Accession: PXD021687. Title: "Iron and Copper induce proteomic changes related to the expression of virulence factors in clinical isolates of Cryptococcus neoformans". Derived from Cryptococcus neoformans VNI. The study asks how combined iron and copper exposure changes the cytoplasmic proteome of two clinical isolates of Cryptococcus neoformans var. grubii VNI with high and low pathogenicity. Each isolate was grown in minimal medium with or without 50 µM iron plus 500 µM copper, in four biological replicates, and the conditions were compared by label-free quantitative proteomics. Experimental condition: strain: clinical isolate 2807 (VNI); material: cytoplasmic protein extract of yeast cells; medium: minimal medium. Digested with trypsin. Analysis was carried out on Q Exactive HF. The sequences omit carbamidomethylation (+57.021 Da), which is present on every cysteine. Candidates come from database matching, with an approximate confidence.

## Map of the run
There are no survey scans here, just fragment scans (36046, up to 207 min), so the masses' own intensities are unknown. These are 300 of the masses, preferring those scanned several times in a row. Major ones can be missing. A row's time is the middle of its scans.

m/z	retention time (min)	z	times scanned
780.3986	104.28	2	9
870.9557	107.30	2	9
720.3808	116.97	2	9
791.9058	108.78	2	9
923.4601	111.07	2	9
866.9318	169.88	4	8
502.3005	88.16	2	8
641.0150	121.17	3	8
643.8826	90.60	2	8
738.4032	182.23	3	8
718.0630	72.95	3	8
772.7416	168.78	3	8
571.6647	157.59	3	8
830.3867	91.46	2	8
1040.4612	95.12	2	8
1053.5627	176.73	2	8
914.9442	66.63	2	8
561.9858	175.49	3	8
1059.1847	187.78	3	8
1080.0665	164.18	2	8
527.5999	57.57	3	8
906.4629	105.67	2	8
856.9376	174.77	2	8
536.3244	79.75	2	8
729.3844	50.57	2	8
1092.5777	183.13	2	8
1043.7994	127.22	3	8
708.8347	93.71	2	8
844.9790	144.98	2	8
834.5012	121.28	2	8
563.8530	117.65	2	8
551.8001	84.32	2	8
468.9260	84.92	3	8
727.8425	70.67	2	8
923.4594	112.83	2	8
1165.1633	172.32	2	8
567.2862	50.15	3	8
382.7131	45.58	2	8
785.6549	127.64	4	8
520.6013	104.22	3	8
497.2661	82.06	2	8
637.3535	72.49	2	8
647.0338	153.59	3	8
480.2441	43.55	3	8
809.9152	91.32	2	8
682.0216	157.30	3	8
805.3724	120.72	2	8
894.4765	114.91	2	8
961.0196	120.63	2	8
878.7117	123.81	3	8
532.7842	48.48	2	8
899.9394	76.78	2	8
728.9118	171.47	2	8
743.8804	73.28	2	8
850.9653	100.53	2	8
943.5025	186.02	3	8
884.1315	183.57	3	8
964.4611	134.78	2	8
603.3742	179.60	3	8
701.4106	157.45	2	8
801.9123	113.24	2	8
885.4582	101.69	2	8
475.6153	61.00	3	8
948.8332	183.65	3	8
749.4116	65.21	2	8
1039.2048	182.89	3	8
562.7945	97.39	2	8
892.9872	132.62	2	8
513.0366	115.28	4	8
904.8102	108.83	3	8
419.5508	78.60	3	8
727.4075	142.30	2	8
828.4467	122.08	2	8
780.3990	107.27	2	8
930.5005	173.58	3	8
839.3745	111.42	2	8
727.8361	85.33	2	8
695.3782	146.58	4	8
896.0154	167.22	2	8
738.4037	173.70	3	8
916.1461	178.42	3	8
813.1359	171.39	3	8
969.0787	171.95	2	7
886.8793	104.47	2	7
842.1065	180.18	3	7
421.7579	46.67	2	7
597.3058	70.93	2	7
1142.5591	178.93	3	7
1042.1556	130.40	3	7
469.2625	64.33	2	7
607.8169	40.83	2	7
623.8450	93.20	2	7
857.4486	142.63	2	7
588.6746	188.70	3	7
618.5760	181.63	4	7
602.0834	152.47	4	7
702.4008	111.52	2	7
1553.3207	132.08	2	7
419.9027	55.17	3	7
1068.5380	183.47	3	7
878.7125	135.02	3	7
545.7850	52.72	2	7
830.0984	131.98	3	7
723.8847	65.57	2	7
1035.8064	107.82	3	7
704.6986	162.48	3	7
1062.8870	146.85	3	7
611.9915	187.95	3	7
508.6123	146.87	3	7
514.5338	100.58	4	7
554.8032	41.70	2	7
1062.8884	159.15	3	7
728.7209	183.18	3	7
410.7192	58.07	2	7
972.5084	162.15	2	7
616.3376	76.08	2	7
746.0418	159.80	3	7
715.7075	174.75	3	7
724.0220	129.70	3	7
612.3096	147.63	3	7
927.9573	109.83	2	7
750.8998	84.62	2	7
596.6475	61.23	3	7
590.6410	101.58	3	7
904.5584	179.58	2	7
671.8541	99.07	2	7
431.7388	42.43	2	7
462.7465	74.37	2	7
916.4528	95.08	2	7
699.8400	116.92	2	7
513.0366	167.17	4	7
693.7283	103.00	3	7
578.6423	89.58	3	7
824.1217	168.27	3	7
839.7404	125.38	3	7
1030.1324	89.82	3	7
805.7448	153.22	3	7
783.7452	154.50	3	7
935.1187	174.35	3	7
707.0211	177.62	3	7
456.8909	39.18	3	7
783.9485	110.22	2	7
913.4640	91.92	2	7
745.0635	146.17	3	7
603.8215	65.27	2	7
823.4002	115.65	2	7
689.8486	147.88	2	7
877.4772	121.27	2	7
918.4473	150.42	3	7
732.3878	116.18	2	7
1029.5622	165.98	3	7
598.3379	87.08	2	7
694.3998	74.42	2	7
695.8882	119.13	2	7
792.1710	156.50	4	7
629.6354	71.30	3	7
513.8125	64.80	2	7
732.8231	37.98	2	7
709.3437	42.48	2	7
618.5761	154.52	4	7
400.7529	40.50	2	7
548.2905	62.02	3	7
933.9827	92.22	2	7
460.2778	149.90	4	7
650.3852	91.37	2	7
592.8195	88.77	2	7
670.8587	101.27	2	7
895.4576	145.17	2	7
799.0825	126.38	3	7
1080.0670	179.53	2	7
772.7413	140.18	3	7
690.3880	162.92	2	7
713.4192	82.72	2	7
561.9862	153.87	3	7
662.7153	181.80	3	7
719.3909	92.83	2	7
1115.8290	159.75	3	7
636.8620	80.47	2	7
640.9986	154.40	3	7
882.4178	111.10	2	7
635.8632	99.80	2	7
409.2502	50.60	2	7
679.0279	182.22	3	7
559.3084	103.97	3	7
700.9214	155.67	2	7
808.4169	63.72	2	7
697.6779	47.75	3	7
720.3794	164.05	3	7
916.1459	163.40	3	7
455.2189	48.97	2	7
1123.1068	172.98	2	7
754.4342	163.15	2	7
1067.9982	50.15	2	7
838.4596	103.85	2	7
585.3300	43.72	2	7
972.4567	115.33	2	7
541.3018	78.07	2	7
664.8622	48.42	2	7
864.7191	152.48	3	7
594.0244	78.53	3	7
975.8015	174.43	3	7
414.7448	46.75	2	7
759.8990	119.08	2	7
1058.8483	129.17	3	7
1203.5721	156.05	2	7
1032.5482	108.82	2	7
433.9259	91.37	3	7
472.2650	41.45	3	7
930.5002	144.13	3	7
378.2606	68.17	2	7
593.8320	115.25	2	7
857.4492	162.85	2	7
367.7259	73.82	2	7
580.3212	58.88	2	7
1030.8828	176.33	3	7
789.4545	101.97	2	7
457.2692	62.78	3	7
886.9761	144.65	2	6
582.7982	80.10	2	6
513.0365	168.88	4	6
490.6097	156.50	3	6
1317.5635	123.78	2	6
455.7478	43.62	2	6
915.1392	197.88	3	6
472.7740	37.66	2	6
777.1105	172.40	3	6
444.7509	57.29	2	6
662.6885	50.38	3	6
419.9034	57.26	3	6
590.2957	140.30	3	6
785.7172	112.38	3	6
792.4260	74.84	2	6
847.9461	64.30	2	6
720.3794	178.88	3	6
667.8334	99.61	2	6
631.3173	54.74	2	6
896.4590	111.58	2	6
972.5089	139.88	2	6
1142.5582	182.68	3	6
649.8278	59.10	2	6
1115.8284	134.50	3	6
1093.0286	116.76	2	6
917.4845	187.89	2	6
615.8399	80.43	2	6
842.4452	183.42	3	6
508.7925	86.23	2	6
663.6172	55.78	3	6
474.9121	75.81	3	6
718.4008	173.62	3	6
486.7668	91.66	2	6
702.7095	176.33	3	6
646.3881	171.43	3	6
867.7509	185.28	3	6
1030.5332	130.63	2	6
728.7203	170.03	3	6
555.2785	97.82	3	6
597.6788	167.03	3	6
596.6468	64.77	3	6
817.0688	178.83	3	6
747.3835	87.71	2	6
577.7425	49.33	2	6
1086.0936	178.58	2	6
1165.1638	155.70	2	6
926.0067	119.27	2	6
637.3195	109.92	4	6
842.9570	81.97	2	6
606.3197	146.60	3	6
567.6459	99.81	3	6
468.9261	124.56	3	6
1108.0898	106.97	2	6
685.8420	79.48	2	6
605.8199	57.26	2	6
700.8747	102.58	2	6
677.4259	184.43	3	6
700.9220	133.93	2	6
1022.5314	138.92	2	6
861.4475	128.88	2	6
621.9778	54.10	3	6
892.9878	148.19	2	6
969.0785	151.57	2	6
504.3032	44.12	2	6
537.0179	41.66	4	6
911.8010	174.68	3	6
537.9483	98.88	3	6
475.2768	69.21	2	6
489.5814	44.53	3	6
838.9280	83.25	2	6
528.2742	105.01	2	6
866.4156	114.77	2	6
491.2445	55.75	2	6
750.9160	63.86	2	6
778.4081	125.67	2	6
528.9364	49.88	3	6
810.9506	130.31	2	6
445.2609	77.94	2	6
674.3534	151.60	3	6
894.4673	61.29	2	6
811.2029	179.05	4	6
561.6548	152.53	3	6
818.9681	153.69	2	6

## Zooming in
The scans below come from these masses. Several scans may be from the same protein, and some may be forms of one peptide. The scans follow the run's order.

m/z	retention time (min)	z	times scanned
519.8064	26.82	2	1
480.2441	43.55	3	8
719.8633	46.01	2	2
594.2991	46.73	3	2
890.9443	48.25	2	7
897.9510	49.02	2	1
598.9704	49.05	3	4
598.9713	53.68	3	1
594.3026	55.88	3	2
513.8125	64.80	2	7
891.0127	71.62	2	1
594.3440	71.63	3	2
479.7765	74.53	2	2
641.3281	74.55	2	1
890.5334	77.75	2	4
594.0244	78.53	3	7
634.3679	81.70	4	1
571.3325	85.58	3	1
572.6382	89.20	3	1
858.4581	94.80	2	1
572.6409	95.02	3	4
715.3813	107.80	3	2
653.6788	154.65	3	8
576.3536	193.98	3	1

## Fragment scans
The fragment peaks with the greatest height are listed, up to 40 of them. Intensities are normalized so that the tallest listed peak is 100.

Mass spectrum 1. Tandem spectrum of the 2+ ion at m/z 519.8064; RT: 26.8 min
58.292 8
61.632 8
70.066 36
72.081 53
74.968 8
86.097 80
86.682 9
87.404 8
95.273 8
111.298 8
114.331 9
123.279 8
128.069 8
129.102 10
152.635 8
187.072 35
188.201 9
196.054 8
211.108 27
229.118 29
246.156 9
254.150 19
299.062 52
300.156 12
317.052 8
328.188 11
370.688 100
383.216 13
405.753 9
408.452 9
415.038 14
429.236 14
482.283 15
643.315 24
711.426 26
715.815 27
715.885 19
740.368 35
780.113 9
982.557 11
First choice: (+42.01)-SVVTKVHAR 99%
From: phosphopyruvate hydratase (CNAG_03072, J9VGV0)
What each peak is: 246.156: y2 | 383.216: y3 | 482.283: y4 | 711.426: y6 | 405.753: y7++ | 229.118: b2 | 328.188: b3 | 429.236: b4 | 211.108: b2-H2O | 72.081: immonium V

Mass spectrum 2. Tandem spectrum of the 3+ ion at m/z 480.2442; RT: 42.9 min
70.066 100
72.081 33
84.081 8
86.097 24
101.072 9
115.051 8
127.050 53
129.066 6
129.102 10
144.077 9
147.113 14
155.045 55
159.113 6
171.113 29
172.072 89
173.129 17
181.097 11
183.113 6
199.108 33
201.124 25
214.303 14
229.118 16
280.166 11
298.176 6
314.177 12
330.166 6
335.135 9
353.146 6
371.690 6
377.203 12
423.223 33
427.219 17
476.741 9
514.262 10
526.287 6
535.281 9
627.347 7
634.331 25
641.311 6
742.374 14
First choice: GNPTVEVDLHTEK 99%
From: phosphopyruvate hydratase (CNAG_03072, J9VGV0)
What each peak is: 147.113: y1 | 377.203: y3 | 514.262: y4 | 627.347: y5 | 314.177: y5++ | 742.374: y6 | 371.690: y6++ | 535.281: y9++ | 634.331: y11++ | 423.223: y11+++ | 172.072: b2 | 129.102: y1-H2O | 476.741: y8-H2O++ | 155.045: b2-NH3 | 353.146: b4-NH3 | 144.077: a2 | 171.113: int PT-CO | 173.129: int TV-CO | 181.097: int PT-H2O | 183.113: int TV-H2O | 199.108: int PT | 201.124: int TV | 229.118: int VE | 280.166: int PTV-H2O | 298.176: int PTV | 330.166: int TVE | 427.219: int PTVE | 526.287: int PTVEV | 641.311: int PTVEVD | 70.066: immonium P | 72.081: immonium V | 84.081: immonium K-NH3 | 86.097: immonium L/I

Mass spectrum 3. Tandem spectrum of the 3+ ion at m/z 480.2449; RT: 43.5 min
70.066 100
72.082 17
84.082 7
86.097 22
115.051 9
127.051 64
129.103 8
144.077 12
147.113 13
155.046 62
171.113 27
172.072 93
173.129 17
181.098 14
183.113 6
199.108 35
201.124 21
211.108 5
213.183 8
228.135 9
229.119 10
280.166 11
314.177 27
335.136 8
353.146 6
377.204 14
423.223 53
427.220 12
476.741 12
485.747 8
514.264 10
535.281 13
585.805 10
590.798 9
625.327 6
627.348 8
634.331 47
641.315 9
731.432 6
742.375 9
Same precursor as scan 2. The peaks in common include scan 2's y3, y4, y5, y5++, y6, y9++, y11++ and y11+++.
First choice: GNPTVEVDLHTEK 99%
From: phosphopyruvate hydratase (CNAG_03072, J9VGV0)
What each peak is: 147.113: y1 | 377.204: y3 | 514.264: y4 | 627.348: y5 | 314.177: y5++ | 742.375: y6 | 485.747: y8++ | 535.281: y9++ | 585.805: y10++ | 634.331: y11++ | 423.223: y11+++ | 172.072: b2 | 129.103: y1-H2O | 476.741: y8-H2O++ | 625.327: y11-H2O++ | 155.046: b2-NH3 | 353.146: b4-NH3 | 144.077: a2 | 171.113: int PT-CO | 173.129: int TV-CO | 181.098: int PT-H2O | 183.113: int TV-H2O | 199.108: int PT | 201.124: int TV | 211.108: int VE-H2O | 229.119: int VE | 427.220: int PTVE | 641.315: int PTVEVD | 70.066: immonium P | 72.082: immonium V | 84.082: immonium K-NH3 | 86.097: immonium L/I

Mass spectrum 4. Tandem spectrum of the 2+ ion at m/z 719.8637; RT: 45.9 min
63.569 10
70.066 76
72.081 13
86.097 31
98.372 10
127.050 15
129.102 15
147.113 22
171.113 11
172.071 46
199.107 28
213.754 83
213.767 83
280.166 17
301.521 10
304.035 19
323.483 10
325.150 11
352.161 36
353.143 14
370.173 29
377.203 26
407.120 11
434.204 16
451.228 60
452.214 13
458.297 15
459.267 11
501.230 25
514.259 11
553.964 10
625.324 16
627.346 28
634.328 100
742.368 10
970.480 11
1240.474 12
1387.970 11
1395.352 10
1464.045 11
The same neutral mass as scan 3, in a different charge state, but 2 min later. The peaks in common include that scan's b2, y1, y3, y4, y5, y6 and y11++.
First choice: GNPTVEVDLHTEK 99%
From: phosphopyruvate hydratase (CNAG_03072, J9VGV0)
What each peak is: 147.113: y1 | 377.203: y3 | 514.259: y4 | 627.346: y5 | 742.368: y6 | 970.480: y8 | 634.328: y11++ | 172.071: b2 | 370.173: b4 | 129.102: y1-H2O | 625.324: y11-H2O++ | 352.161: b4-H2O | 353.143: b4-NH3 | 451.228: b5-H2O | 452.214: b5-NH3 | 171.113: int PT-CO | 199.107: int PT | 70.066: immonium P | 72.081: immonium V | 86.097: immonium L/I

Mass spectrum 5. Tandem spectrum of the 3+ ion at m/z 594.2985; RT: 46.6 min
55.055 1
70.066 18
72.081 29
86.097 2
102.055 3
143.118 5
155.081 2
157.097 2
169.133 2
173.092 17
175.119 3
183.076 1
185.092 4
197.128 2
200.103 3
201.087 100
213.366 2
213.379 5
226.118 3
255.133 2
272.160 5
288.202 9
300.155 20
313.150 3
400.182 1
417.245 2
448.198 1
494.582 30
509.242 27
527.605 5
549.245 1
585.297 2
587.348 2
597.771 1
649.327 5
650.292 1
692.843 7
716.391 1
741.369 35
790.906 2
First choice: AEVPSGASTGAHEAVELR 99%
From: phosphopyruvate hydratase (CNAG_03072, J9VGV0)
What each peak is: 175.119: y1 | 288.202: y2 | 417.245: y3 | 587.348: y5 | 716.391: y6 | 585.297: y11++ | 649.327: y13++ | 692.843: y14++ | 741.369: y15++ | 494.582: y15+++ | 790.906: y16++ | 527.605: y16+++ | 201.087: b2 | 300.155: b3 | 597.771: b13++ | 183.076: b2-H2O | 173.092: a2 | 272.160: a3 | 157.097: int PS-CO | 169.133: int VP-CO | 185.092: int PS | 197.128: int VP | 313.150: int PSGA | 400.182: int PSGAS | 70.066: immonium P | 72.081: immonium V | 86.097: immonium L/I | 102.055: immonium E

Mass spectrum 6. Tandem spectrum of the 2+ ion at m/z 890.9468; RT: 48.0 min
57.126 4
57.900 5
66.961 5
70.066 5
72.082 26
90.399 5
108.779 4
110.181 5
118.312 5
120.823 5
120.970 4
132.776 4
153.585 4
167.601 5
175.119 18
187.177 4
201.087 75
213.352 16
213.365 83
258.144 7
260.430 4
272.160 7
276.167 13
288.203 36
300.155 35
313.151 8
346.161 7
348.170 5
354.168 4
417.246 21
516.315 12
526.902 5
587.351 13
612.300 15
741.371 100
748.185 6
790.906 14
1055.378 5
The same neutral mass as scan 5, in a different charge state. The peaks in common include scan 5's b2, b3, y1, y2, y3, y5, y15++ and y16++.
First choice: AEVPSGASTGAHEAVELR 90%
From: phosphopyruvate hydratase (CNAG_03072, J9VGV0)
What each peak is: 175.119: y1 | 288.203: y2 | 417.246: y3 | 516.315: y4 | 587.351: y5 | 741.371: y15++ | 790.906: y16++ | 201.087: b2 | 300.155: b3 | 612.300: b7 | 272.160: a3 | 313.151: int PSGA | 70.066: immonium P | 72.082: immonium V

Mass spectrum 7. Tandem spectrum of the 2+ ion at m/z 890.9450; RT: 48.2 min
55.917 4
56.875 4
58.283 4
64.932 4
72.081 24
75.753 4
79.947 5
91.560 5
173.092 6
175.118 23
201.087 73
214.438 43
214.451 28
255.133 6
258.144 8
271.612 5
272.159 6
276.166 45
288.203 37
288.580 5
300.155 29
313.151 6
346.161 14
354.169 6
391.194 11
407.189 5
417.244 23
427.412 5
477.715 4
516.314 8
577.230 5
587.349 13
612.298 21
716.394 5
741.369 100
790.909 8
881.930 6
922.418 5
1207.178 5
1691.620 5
The same neutral mass as scan 5, in a different charge state, but 2 min later. Shared peaks include scan 5's b3, y1, y2, y3, y5, y6, y15++ and y16++.
First choice: AEVPSGASTGAHEAVELR 99%
From: phosphopyruvate hydratase (CNAG_03072, J9VGV0)
What each peak is: 175.118: y1 | 288.203: y2 | 417.244: y3 | 516.314: y4 | 587.349: y5 | 716.394: y6 | 741.369: y15++ | 790.909: y16++ | 201.087: b2 | 300.155: b3 | 612.298: b7 | 173.092: a2 | 272.159: a3 | 881.930: p-H2O++ | 313.151: int PSGA | 72.081: immonium V

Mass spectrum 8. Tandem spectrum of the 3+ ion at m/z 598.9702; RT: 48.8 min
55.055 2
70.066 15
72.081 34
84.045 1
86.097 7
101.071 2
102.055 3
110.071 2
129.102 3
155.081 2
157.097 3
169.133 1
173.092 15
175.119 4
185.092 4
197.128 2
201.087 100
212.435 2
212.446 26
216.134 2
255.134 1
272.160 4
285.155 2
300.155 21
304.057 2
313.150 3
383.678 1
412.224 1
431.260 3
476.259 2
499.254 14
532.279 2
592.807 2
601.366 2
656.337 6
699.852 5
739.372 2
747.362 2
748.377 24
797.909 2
First choice: AEVPSGASTGAHEAVE(+14.02)LR 40%
From: phosphopyruvate hydratase (CNAG_03072, J9VGV0), if the peptide is right
What each peak is: 175.119: y1 | 431.260: y3 | 216.134: y3++ | 601.366: y5 | 656.337: y13++ | 699.852: y14++ | 748.377: y15++ | 499.254: y15+++ | 797.909: y16++ | 532.279: y16+++ | 201.087: b2 | 300.155: b3 | 739.372: y15-H2O++ | 173.092: a2 | 272.160: a3 | 157.097: int PS-CO | 169.133: int VP-CO | 185.092: int PS | 197.128: int VP | 313.150: int PSGA | 70.066: immonium P | 72.081: immonium V | 84.045: immonium E-H2O | 86.097: immonium L/I | 102.055: immonium E | 110.071: immonium H

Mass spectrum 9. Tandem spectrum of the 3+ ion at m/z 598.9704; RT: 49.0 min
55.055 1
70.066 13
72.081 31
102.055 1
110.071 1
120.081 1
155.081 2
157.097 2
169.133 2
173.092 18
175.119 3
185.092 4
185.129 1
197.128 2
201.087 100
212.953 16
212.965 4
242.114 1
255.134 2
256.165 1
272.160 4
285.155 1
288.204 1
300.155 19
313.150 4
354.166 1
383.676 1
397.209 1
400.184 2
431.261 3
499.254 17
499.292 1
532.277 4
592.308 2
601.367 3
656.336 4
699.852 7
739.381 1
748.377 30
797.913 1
Compared with scan 6, this peptide measures about 14.01 Da heavier. The peaks in common include that scan's b2, b3, y1 and y2. Shifted by that mass, divided by the ion's charge: scan 6's y3 to 431.261, y5 to 601.367, y15++ to 748.377, y16++ to 797.913.
First choice: AEVPSGASTGAHEAVE(+14.02)LR 90%
From: phosphopyruvate hydratase (CNAG_03072, J9VGV0)
What each peak is: 175.119: y1 | 288.204: y2 | 431.261: y3 | 601.367: y5 | 592.308: y11++ | 656.336: y13++ | 699.852: y14++ | 748.377: y15++ | 499.254: y15+++ | 797.913: y16++ | 532.277: y16+++ | 201.087: b2 | 300.155: b3 | 397.209: b4 | 739.381: y15-H2O++ | 173.092: a2 | 272.160: a3 | 157.097: int PS-CO | 169.133: int VP-CO | 185.092: int PS | 197.128: int VP | 242.114: int PSG | 313.150: int PSGA | 400.184: int PSGAS | 70.066: immonium P | 72.081: immonium V | 102.055: immonium E | 110.071: immonium H

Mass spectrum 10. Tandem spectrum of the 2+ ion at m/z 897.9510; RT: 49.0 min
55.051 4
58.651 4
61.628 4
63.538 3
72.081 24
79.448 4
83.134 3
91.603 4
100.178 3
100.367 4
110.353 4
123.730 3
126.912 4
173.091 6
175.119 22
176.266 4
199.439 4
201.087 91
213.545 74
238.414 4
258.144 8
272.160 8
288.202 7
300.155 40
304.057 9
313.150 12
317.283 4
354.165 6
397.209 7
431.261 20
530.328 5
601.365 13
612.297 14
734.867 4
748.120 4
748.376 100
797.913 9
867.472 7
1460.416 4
Same neutral mass as scan 9, in a different charge state and at about the same time. The peaks in common include that scan's b3, b4, y1, y2, y3, y5, y15++ and y16++.
First choice: AEVPSGASTGAHEAVE(+14.02)LR 90%
From: phosphopyruvate hydratase (CNAG_03072, J9VGV0)
What each peak is: 175.119: y1 | 288.202: y2 | 431.261: y3 | 530.328: y4 | 601.365: y5 | 867.472: y7 | 748.376: y15++ | 797.913: y16++ | 201.087: b2 | 300.155: b3 | 397.209: b4 | 612.297: b7 | 173.091: a2 | 272.160: a3 | 313.150: int PSGA | 72.081: immonium V

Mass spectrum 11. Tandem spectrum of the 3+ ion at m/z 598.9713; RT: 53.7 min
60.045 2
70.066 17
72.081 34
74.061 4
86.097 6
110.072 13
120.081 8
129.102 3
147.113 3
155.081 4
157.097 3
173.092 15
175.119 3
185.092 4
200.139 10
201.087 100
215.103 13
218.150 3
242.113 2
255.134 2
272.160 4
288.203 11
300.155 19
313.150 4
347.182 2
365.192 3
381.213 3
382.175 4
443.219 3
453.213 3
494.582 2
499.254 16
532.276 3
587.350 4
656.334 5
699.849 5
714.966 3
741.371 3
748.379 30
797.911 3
First choice: AEVPSGASTGAHE(+14.02)AVELR 35%
From: phosphopyruvate hydratase (CNAG_03072, J9VGV0), if the peptide is right
What each peak is: 175.119: y1 | 288.203: y2 | 587.350: y5 | 656.334: y13++ | 699.849: y14++ | 748.379: y15++ | 499.254: y15+++ | 797.911: y16++ | 532.276: y16+++ | 201.087: b2 | 300.155: b3 | 173.092: a2 | 272.160: a3 | 157.097: int PS-CO | 185.092: int PS | 215.103: int E(+14.02)A | 242.113: int PSG | 313.150: int PSGA | 60.045: immonium S | 70.066: immonium P | 72.081: immonium V | 74.061: immonium T | 86.097: immonium L/I | 110.072: immonium H

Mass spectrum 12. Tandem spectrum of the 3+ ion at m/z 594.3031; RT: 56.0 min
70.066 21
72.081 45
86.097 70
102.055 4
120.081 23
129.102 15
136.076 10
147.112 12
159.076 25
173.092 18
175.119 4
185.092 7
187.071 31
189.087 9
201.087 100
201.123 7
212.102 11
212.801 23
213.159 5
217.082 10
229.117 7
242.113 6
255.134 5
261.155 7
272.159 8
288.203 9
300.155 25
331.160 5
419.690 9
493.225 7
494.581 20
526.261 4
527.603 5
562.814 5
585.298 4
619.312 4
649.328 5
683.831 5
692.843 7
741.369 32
Same neutral mass as scan 6, in a different charge state, but 8 min later. The peaks in common include scan 6's b2, b3, y1, y2 and y15++.
First choice: AEVPSGASTGAHEAVELR 90%
From: phosphopyruvate hydratase (CNAG_03072, J9VGV0)
What each peak is: 175.119: y1 | 288.203: y2 | 585.298: y11++ | 649.328: y13++ | 692.843: y14++ | 741.369: y15++ | 494.581: y15+++ | 527.603: y16+++ | 201.087: b2 | 300.155: b3 | 173.092: a2 | 272.159: a3 | 159.076: int AS | 185.092: int PS | 189.087: int ST | 201.123: int EV-CO | 229.117: int EV | 242.113: int PSG | 70.066: immonium P | 72.081: immonium V | 86.097: immonium L/I | 102.055: immonium E

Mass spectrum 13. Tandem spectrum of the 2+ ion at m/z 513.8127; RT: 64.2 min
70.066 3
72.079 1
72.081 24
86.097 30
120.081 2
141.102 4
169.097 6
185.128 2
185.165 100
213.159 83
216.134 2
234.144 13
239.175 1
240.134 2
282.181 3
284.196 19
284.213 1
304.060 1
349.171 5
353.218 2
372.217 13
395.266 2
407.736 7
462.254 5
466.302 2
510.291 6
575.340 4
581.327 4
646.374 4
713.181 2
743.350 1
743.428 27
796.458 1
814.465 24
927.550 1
First choice: VIAPALIDSK 99%
From: phosphopyruvate hydratase (CNAG_03072, J9VGV0)
What each peak is: 234.144: y2 | 349.171: y3 | 462.254: y4 | 575.340: y5 | 646.374: y6 | 743.428: y7 | 372.217: y7++ | 814.465: y8 | 407.736: y8++ | 927.550: y9 | 213.159: b2 | 284.196: b3 | 216.134: y2-H2O | 796.458: y8-H2O | 185.165: a2 | 141.102: int AP-CO | 169.097: int AP | 185.128: int IA | 240.134: int APA | 282.181: int IAP | 353.218: int IAPA | 395.266: int PALI | 510.291: int PALID | 70.066: immonium P | 72.081: immonium V | 86.097: immonium L/I

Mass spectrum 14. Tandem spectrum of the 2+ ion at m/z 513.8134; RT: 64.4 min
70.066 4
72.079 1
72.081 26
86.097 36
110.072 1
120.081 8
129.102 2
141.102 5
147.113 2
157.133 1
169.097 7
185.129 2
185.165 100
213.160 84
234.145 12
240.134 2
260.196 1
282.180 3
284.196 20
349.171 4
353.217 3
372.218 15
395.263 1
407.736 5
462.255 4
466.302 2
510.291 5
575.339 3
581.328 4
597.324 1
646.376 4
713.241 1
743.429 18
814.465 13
The same precursor as scan 13 and at about the same time. Shared peaks include that scan's y3, y4, y5, y6, y7, y7++, y8 and y8++.
First choice: VIAPALIDSK 99%
From: phosphopyruvate hydratase (CNAG_03072, J9VGV0)
What each peak is: 147.113: y1 | 234.145: y2 | 349.171: y3 | 462.255: y4 | 575.339: y5 | 646.376: y6 | 743.429: y7 | 372.218: y7++ | 814.465: y8 | 407.736: y8++ | 213.160: b2 | 284.196: b3 | 129.102: y1-H2O | 185.165: a2 | 141.102: int AP-CO | 157.133: int IA-CO | 169.097: int AP | 185.129: int IA | 240.134: int APA | 282.180: int IAP | 353.217: int IAPA | 395.263: int PALI | 510.291: int PALID | 597.324: int PALIDS | 70.066: immonium P | 72.081: immonium V | 86.097: immonium L/I

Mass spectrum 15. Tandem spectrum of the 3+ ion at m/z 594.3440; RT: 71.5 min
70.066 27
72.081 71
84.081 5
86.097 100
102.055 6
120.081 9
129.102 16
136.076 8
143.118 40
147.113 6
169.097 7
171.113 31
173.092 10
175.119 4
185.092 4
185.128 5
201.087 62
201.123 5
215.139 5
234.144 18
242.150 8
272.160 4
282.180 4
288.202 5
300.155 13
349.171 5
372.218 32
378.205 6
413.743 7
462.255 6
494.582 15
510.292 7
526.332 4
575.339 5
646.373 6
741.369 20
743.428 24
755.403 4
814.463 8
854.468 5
Relative to scan 14, this peptide measures about 754.40 Da heavier. Shared peaks include scan 14's y2, y3, y4, y5, y6, y7, y7++ and y8.
First choice: AVENVNKVIAPALIDSK 99%
From: phosphopyruvate hydratase (CNAG_03072, J9VGV0)
What each peak is: 147.113: y1 | 234.144: y2 | 349.171: y3 | 462.255: y4 | 575.339: y5 | 646.373: y6 | 743.428: y7 | 372.218: y7++ | 814.463: y8 | 171.113: b2 | 300.155: b3 | 755.403: b7 | 378.205: b7++ | 854.468: b8 | 129.102: y1-H2O | 143.118: a2 | 272.160: a3 | 169.097: int AP | 185.128: int IA | 282.180: int IAP | 510.292: int PALID | 70.066: immonium P | 72.081: immonium V | 84.081: immonium K-NH3 | 86.097: immonium L/I | 102.055: immonium E

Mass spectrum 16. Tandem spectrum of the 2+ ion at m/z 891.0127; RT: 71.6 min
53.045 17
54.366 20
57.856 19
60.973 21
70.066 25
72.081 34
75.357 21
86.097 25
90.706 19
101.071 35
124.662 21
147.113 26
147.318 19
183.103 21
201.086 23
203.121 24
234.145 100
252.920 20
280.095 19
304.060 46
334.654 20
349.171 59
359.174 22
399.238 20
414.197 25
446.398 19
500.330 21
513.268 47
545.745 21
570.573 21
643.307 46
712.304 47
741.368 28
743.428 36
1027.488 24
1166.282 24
Same neutral mass as scan 15, at another charge and at about the same time. Shared peaks include scan 15's y1, y2, y3 and y7.
First choice: AVENVNKVIAPALIDSK 90%
From: phosphopyruvate hydratase (CNAG_03072, J9VGV0)
What each peak is: 147.113: y1 | 234.145: y2 | 349.171: y3 | 743.428: y7 | 414.197: b4 | 513.268: b5 | 70.066: immonium P | 72.081: immonium V | 86.097: immonium L/I

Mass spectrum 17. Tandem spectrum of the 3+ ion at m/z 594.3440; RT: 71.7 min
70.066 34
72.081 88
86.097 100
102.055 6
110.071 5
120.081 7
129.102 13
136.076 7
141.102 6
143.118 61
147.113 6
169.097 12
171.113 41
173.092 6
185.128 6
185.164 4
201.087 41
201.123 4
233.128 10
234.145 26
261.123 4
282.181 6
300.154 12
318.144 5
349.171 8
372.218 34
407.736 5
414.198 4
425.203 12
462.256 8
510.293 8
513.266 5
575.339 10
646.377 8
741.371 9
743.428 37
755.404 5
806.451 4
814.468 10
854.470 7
Same precursor as scan 15 and at about the same time. Recurring here: that scan's y2, y3, y4, y5, y6, y7, y7++ and y8.
First choice: AVENVNKVIAPALIDSK 99%
From: phosphopyruvate hydratase (CNAG_03072, J9VGV0)
What each peak is: 147.113: y1 | 234.145: y2 | 349.171: y3 | 462.256: y4 | 575.339: y5 | 646.377: y6 | 743.428: y7 | 372.218: y7++ | 814.468: y8 | 407.736: y8++ | 171.113: b2 | 300.154: b3 | 414.198: b4 | 513.266: b5 | 755.404: b7 | 854.470: b8 | 129.102: y1-H2O | 143.118: a2 | 141.102: int AP-CO | 169.097: int AP | 185.128: int IA | 282.181: int IAP | 510.293: int PALID | 70.066: immonium P | 72.081: immonium V | 86.097: immonium L/I | 102.055: immonium E

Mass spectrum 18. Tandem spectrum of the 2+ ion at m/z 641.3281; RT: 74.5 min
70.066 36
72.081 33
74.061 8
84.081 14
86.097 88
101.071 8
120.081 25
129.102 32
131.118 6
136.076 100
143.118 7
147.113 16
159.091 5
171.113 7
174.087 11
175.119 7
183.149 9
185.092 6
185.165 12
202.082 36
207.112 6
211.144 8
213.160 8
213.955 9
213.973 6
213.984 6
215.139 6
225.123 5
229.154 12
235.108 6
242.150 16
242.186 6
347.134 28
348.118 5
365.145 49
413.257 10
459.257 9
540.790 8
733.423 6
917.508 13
First choice: NSYPSPLNYVK 90%
From: Methionine aminopeptidase (CNAG_03926, J9VJ52)
What each peak is: 147.113: y1 | 733.423: y6 | 917.508: y8 | 459.257: y8++ | 540.790: y9++ | 202.082: b2 | 365.145: b3 | 129.102: y1-H2O | 229.154: y2-NH3 | 347.134: b3-H2O | 348.118: b3-NH3 | 174.087: a2 | 183.149: int PL-CO | 185.092: int PS | 211.144: int PL | 70.066: immonium P | 72.081: immonium V | 84.081: immonium K-NH3 | 86.097: immonium L/I | 136.076: immonium Y

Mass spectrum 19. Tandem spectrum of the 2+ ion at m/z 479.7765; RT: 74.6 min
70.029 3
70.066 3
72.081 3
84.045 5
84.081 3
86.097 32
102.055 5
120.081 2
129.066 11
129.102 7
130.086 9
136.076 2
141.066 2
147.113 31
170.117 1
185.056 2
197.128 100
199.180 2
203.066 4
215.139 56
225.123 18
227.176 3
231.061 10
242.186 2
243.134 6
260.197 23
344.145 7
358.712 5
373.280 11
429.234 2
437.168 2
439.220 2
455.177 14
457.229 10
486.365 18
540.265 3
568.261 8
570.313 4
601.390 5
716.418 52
First choice: EIDDLLIK 99%
From: phosphopyruvate hydratase (CNAG_03072, J9VGV0)
What each peak is: 147.113: y1 | 260.197: y2 | 373.280: y3 | 486.365: y4 | 601.390: y5 | 716.418: y6 | 358.712: y6++ | 243.134: b2 | 129.102: y1-H2O | 130.086: y1-NH3 | 242.186: y2-H2O | 225.123: b2-H2O | 455.177: b4-H2O | 568.261: b5-H2O | 102.055: a1 | 215.139: a2 | 199.180: int LL-CO | 203.066: int DD-CO | 227.176: int LL | 231.061: int DD | 344.145: int IDD | 457.229: int IDDL | 84.045: immonium E-H2O | 84.081: immonium K-NH3 | 86.097: immonium L/I

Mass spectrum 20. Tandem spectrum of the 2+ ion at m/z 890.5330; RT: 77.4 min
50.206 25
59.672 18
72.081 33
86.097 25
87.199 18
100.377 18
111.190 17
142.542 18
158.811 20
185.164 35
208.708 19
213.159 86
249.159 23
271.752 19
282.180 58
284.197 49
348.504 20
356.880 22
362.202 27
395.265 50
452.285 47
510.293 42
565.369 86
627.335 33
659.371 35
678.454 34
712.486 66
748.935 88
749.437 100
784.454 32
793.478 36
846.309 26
Against scan 14, this peptide measures about 753.44 Da heavier. Recurring here: scan 14's b2 and b3. Moved by the same mass, divided by the ion's charge: that scan's y7++ to 748.935 (y14++ here), y8++ to 784.454 (y15++ here).
First choice: VIAPALIDSKLPVTSQK 99%
From: phosphopyruvate hydratase (CNAG_03072, J9VGV0)
What each peak is: 362.202: y3 | 659.371: y6 | 748.935: y14++ | 784.454: y15++ | 213.159: b2 | 284.197: b3 | 452.285: b5 | 565.369: b6 | 678.454: b7 | 793.478: b8 | 185.164: a2 | 282.180: int IAP | 395.265: int PALI | 510.293: int PALID | 72.081: immonium V | 86.097: immonium L/I | 749.437: y14++ iso1

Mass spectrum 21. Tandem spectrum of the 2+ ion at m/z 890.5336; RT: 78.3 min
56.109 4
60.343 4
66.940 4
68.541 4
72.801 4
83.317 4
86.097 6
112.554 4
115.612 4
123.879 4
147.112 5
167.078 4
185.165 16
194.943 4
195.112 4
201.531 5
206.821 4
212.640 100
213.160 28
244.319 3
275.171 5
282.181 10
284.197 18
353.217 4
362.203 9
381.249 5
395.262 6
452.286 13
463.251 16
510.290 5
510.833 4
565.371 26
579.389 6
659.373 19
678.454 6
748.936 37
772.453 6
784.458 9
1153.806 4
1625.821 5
Same precursor as scan 20. The peaks in common include that scan's b3, b5, b6, b7, y3, y6, y14++ and y15++.
First choice: VIAPALIDSKLPVTSQK 99%
From: phosphopyruvate hydratase (CNAG_03072, J9VGV0)
What each peak is: 147.112: y1 | 275.171: y2 | 362.203: y3 | 463.251: y4 | 659.373: y6 | 772.453: y7 | 748.936: y14++ | 784.458: y15++ | 213.160: b2 | 284.197: b3 | 381.249: b4 | 452.286: b5 | 565.371: b6 | 678.454: b7 | 185.165: a2 | 282.181: int IAP | 353.217: int IAPA | 395.262: int PALI | 510.290: int PALID | 86.097: immonium L/I

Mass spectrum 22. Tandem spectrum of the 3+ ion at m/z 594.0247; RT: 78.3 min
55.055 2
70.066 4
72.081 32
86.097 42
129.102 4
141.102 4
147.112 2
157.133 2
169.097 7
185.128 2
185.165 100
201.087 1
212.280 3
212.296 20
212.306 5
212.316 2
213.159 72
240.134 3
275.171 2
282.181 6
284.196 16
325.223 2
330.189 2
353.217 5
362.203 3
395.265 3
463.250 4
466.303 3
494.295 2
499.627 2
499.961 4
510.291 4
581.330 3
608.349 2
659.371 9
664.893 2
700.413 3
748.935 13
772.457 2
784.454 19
The same neutral mass as scan 21, in a different charge state and at about the same time. The peaks in common include that scan's y1, y2, y3, y4, y6, y7, y14++ and y15++.
First choice: VIAPALIDSKLPVTSQK 99%
From: phosphopyruvate hydratase (CNAG_03072, J9VGV0)
What each peak is: 147.112: y1 | 275.171: y2 | 362.203: y3 | 463.250: y4 | 659.371: y6 | 330.189: y6++ | 772.457: y7 | 494.295: y9++ | 608.349: y11++ | 664.893: y12++ | 700.413: y13++ | 748.935: y14++ | 499.627: y14+++ | 784.454: y15++ | 213.159: b2 | 284.196: b3 | 129.102: y1-H2O | 185.165: a2 | 141.102: int AP-CO | 157.133: int IA-CO | 169.097: int AP | 185.128: int IA | 240.134: int APA | 282.181: int IAP | 353.217: int IAPA | 395.265: int PALI | 510.291: int PALID | 70.066: immonium P | 72.081: immonium V | 86.097: immonium L/I

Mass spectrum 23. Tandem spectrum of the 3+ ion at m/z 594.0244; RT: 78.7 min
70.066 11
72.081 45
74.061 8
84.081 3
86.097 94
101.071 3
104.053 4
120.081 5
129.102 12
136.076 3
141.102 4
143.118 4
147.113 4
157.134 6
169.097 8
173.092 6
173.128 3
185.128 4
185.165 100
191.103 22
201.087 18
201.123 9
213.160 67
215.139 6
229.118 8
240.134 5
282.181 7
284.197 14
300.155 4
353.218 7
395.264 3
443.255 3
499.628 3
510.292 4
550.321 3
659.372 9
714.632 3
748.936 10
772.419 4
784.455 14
The same neutral mass as scan 20, at another charge. Recurring here: scan 20's b2, b3, y6, y14++ and y15++.
First choice: VIAPALIDSKLPVTSQK 90%
From: phosphopyruvate hydratase (CNAG_03072, J9VGV0)
What each peak is: 147.113: y1 | 74.061: y1++ | 659.372: y6 | 748.936: y14++ | 499.628: y14+++ | 784.455: y15++ | 213.160: b2 | 284.197: b3 | 129.102: y1-H2O | 173.092: y3-NH3++ | 185.165: a2 | 141.102: int AP-CO | 157.134: int IA-CO | 169.097: int AP | 173.128: int VT-CO | 185.128: int IA | 201.123: int VT | 229.118: int ID | 240.134: int APA | 282.181: int IAP | 353.218: int IAPA | 395.264: int PALI | 510.292: int PALID | 70.066: immonium P | 72.081: immonium V | 84.081: immonium K-NH3 | 86.097: immonium L/I | 101.071: immonium Q

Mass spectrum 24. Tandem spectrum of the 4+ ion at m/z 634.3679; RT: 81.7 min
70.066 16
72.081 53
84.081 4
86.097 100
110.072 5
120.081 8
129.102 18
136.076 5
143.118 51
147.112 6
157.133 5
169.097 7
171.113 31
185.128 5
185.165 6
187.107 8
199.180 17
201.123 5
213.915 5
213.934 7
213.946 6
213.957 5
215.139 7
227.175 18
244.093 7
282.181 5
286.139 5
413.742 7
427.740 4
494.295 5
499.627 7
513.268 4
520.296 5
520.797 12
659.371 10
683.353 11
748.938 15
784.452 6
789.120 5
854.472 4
Relative to scan 15, the neutral mass is about 753.43 Da heavier. Shared peaks include scan 15's b2, b8 and y1. Moved by the same mass, divided by the ion's charge: scan 15's y7++ to 748.938 (y14++ here).
First choice: AVENVNKVIAPALIDSKLPVTSQK 90%
From: phosphopyruvate hydratase (CNAG_03072, J9VGV0)
What each peak is: 147.112: y1 | 659.371: y6 | 494.295: y9++ | 748.938: y14++ | 499.627: y14+++ | 784.452: y15++ | 171.113: b2 | 513.268: b5 | 854.472: b8 | 427.740: b8++ | 129.102: y1-H2O | 143.118: a2 | 157.133: int IA-CO | 169.097: int AP | 185.128: int IA | 199.180: int LI-CO | 201.123: int VT | 227.175: int LI | 244.093: int EN | 282.181: int IAP | 70.066: immonium P | 72.081: immonium V | 84.081: immonium K-NH3 | 86.097: immonium L/I

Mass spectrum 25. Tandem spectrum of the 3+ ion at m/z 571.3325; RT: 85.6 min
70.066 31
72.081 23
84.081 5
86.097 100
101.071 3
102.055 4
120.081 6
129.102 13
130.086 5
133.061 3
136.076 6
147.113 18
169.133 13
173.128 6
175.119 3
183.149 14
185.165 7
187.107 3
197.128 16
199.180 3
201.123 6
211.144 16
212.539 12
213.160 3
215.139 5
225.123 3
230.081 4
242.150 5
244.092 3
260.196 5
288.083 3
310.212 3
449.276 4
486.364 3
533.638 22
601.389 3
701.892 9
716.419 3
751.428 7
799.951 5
Relative to scan 19, the neutral mass is about 753.44 Da heavier. Shared peaks include that scan's y1, y2, y4, y5 and y6.
First choice: LPVTSQKEIDDLLIK 99%
From: phosphopyruvate hydratase (CNAG_03072, J9VGV0)
What each peak is: 147.113: y1 | 260.196: y2 | 486.364: y4 | 601.389: y5 | 716.419: y6 | 701.892: y12++ | 751.428: y13++ | 799.951: y14++ | 533.638: y14+++ | 211.144: b2 | 310.212: b3 | 129.102: y1-H2O | 130.086: y1-NH3 | 183.149: a2 | 169.133: int PV-CO | 173.128: int VT-CO | 197.128: int PV | 201.123: int VT | 70.066: immonium P | 72.081: immonium V | 84.081: immonium K-NH3 | 86.097: immonium L/I | 101.071: immonium Q | 102.055: immonium E

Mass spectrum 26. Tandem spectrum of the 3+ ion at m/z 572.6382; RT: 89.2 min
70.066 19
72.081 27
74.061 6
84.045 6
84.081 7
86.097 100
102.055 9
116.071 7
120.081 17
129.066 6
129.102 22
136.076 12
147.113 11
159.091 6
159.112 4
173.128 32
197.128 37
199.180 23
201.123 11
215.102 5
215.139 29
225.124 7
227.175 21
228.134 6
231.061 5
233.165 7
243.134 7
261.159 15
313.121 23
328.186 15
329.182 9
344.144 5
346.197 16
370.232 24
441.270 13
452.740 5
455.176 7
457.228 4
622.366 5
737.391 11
Relative to scan 19, the neutral mass is about 757.35 Da heavier. Recurring here: that scan's b2 and y1. Shifted by that mass, divided by the ion's charge: scan 19's y6++ to 737.391 (y13++ here).
First choice: EIDDLLIKLDGTENK 90%
From: phosphopyruvate hydratase (CNAG_03072, J9VGV0)
What each peak is: 147.113: y1 | 74.061: y1++ | 261.159: y2 | 452.740: y8++ | 622.366: y11++ | 737.391: y13++ | 243.134: b2 | 129.102: y1-H2O | 225.124: b2-H2O | 455.176: b4-H2O | 102.055: a1 | 215.139: a2 | 344.144: int IDD | 457.228: int IDDL | 84.045: immonium E-H2O | 84.081: immonium K-NH3 | 86.097: immonium L/I

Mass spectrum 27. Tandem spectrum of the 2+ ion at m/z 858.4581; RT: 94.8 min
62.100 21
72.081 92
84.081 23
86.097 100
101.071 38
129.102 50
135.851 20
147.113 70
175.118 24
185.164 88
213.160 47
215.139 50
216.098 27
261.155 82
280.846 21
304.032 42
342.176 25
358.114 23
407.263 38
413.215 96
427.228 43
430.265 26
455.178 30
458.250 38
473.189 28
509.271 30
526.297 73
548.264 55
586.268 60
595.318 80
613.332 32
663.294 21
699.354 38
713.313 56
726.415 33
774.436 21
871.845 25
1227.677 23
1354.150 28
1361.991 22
First choice: EIDDLLIKLDGTENK 99%
From: phosphopyruvate hydratase (CNAG_03072, J9VGV0)
What each peak is: 147.113: y1 | 261.155: y2 | 548.264: y5 | 663.294: y6 | 473.189: b4 | 586.268: b5 | 699.354: b6 | 613.332: b11++ | 129.102: y1-H2O | 455.178: b4-H2O | 215.139: a2 | 84.081: immonium K-NH3 | 86.097: immonium L/I

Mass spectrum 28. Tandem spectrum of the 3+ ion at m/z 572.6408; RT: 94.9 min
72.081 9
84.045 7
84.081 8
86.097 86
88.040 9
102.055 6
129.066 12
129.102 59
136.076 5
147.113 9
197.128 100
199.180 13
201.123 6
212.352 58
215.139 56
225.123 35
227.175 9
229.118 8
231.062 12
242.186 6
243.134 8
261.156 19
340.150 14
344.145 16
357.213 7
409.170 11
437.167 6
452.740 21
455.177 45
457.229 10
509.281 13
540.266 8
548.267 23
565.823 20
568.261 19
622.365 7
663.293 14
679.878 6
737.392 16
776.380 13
The same neutral mass as scan 27, at another charge and at about the same time. The peaks in common include scan 27's y1, y2, y5 and y6.
First choice: EIDDLLIKLDGTENK 99%
From: phosphopyruvate hydratase (CNAG_03072, J9VGV0)
What each peak is: 147.113: y1 | 261.156: y2 | 548.267: y5 | 663.293: y6 | 776.380: y7 | 452.740: y8++ | 509.281: y9++ | 565.823: y10++ | 622.365: y11++ | 679.878: y12++ | 737.392: y13++ | 243.134: b2 | 129.102: y1-H2O | 225.123: b2-H2O | 340.150: b3-H2O | 455.177: b4-H2O | 568.261: b5-H2O | 102.055: a1 | 215.139: a2 | 199.180: int LL-CO | 201.123: int ID-CO | 227.175: int LL | 229.118: int ID | 231.062: int DD | 242.186: int IK | 344.145: int IDD | 357.213: int KLD | 457.229: int IDDL | 84.045: immonium E-H2O | 84.081: immonium K-NH3 | 86.097: immonium L/I | 88.040: immonium D

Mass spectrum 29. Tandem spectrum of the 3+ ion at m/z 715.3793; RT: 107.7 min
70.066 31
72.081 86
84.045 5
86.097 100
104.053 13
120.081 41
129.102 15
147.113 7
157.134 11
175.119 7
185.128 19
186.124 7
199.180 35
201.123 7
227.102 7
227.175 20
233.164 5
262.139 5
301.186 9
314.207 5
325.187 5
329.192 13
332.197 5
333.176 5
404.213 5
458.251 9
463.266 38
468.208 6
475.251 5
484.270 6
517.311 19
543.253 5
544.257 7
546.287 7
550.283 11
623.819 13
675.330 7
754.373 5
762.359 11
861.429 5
First choice: GKLGANAILGVSMAVSEAAAADK 90%
From: phosphopyruvate hydratase (CNAG_03072, J9VGV0)
What each peak is: 147.113: y1 | 262.139: y2 | 333.176: y3 | 404.213: y4 | 475.251: y5 | 546.287: y6 | 675.330: y7 | 762.359: y8 | 861.429: y9 | 186.124: b2 | 129.102: y1-H2O | 157.134: int AI-CO | 185.128: int AI | 199.180: int IL-CO | 227.175: int IL | 72.081: immonium V | 84.045: immonium E-H2O | 86.097: immonium L/I | 104.053: immonium M

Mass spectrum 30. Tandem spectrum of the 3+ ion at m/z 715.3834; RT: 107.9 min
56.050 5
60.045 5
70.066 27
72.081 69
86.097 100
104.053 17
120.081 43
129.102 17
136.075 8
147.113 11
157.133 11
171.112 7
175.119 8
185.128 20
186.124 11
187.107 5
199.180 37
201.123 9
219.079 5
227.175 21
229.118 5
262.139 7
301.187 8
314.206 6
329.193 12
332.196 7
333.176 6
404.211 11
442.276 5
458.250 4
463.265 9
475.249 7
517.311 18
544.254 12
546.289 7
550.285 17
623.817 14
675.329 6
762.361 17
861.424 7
Same precursor as scan 29 and at about the same time. The peaks in common include that scan's y2, y3, y4, y5, y6, y7, y8 and y9.
First choice: GKLGANAILGVSMAVSEAAAADK 90%
From: phosphopyruvate hydratase (CNAG_03072, J9VGV0)
What each peak is: 147.113: y1 | 262.139: y2 | 333.176: y3 | 404.211: y4 | 475.249: y5 | 546.289: y6 | 675.329: y7 | 762.361: y8 | 861.424: y9 | 186.124: b2 | 129.102: y1-H2O | 157.133: int AI-CO | 171.112: int LG | 185.128: int AI | 187.107: int VS | 199.180: int IL-CO | 219.079: int SM | 227.175: int IL | 60.045: immonium S | 72.081: immonium V | 86.097: immonium L/I | 104.053: immonium M

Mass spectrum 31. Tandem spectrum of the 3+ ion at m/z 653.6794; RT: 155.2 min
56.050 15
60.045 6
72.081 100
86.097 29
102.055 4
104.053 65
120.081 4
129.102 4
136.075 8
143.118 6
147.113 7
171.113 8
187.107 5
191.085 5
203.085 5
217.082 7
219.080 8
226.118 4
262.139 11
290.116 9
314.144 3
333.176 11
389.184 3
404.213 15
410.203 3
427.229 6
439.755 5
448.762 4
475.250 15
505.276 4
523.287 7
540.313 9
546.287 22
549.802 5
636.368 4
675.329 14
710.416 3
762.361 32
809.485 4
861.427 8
Relative to scan 29, the neutral mass is about 185.10 Da lighter. Recurring here: scan 29's y2, y3, y4, y5, y6, y7, y8 and y9.
First choice: LGANAILGVSMAVSEAAAADK 99%
From: phosphopyruvate hydratase (CNAG_03072, J9VGV0)
What each peak is: 147.113: y1 | 262.139: y2 | 333.176: y3 | 404.213: y4 | 475.250: y5 | 546.287: y6 | 675.329: y7 | 762.361: y8 | 861.427: y9 | 171.113: b2 | 427.229: b5 | 540.313: b6 | 710.416: b8 | 809.485: b9 | 129.102: y1-H2O | 410.203: b5-NH3 | 523.287: b6-NH3 | 636.368: b7-NH3 | 143.118: a2 | 187.107: int VS | 191.085: int SM-CO | 203.085: int MA | 217.082: int SE | 219.080: int SM | 290.116: int SMA | 314.144: int GANA | 389.184: int VSMA | 60.045: immonium S | 72.081: immonium V | 86.097: immonium L/I | 102.055: immonium E | 104.053: immonium M

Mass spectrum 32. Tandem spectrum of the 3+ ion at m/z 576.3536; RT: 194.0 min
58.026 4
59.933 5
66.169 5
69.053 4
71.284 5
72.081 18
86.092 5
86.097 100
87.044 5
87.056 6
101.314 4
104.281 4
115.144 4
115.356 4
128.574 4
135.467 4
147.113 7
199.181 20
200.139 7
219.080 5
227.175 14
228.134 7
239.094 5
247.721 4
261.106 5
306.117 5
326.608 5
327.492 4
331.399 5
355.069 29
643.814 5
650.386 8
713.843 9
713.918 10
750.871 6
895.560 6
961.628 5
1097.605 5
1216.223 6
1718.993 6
First choice: no peptide assigned

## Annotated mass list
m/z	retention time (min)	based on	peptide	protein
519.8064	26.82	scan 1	(+42.01)-SVVTKVHAR	phosphopyruvate hydratase (J9VGV0)
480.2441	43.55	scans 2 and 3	GNPTVEVDLHTEK	phosphopyruvate hydratase (J9VGV0)
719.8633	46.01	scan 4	GNPTVEVDLHTEK	phosphopyruvate hydratase (J9VGV0)
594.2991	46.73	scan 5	AEVPSGASTGAHEAVELR	phosphopyruvate hydratase (J9VGV0)
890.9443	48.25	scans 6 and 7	AEVPSGASTGAHEAVELR	phosphopyruvate hydratase (J9VGV0)
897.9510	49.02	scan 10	AEVPSGASTGAHEAVE(+14.02)LR	phosphopyruvate hydratase (J9VGV0)
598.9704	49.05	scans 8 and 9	AEVPSGASTGAHEAVE(+14.02)LR	phosphopyruvate hydratase (J9VGV0)
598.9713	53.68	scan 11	AEVPSGASTGAHE(+14.02)AVELR (only a guess)	phosphopyruvate hydratase (J9VGV0), if the peptide is right
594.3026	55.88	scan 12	AEVPSGASTGAHEAVELR	phosphopyruvate hydratase (J9VGV0)
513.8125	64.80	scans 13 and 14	VIAPALIDSK	phosphopyruvate hydratase (J9VGV0)
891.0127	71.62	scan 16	AVENVNKVIAPALIDSK	phosphopyruvate hydratase (J9VGV0)
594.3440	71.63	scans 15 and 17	AVENVNKVIAPALIDSK	phosphopyruvate hydratase (J9VGV0)
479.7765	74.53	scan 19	EIDDLLIK	phosphopyruvate hydratase (J9VGV0)
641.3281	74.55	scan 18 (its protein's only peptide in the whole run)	NSYPSPLNYVK	Methionine aminopeptidase (J9VJ52) (rests on one peptide)
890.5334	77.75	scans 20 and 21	VIAPALIDSKLPVTSQK	phosphopyruvate hydratase (J9VGV0)
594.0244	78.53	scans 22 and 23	VIAPALIDSKLPVTSQK	phosphopyruvate hydratase (J9VGV0)
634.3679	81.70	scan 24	AVENVNKVIAPALIDSKLPVTSQK	phosphopyruvate hydratase (J9VGV0)
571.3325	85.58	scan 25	LPVTSQKEIDDLLIK	phosphopyruvate hydratase (J9VGV0)
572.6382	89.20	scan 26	EIDDLLIKLDGTENK	phosphopyruvate hydratase (J9VGV0)
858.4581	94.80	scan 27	EIDDLLIKLDGTENK	phosphopyruvate hydratase (J9VGV0)
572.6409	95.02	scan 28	EIDDLLIKLDGTENK	phosphopyruvate hydratase (J9VGV0)
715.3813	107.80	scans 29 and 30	GKLGANAILGVSMAVSEAAAADK	phosphopyruvate hydratase (J9VGV0)
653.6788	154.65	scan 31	LGANAILGVSMAVSEAAAADK	phosphopyruvate hydratase (J9VGV0)
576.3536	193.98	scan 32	unlabelled	-

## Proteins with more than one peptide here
- Scans 1, 2, 3, 4, 5, 6, 7, 9, 10, 12, 13, 14, 15, 16, 17, 19, 20, 21, 22, 23, 24, 25, 26, 27, 28, 29, 30 and 31: 12 peptides of phosphopyruvate hydratase (CNAG_03072, J9VGV0). These scans cover residues 2-10, 17-29, 34-51 and 65-126 of its 444 residues. Scans 8 and 11 may belong here too.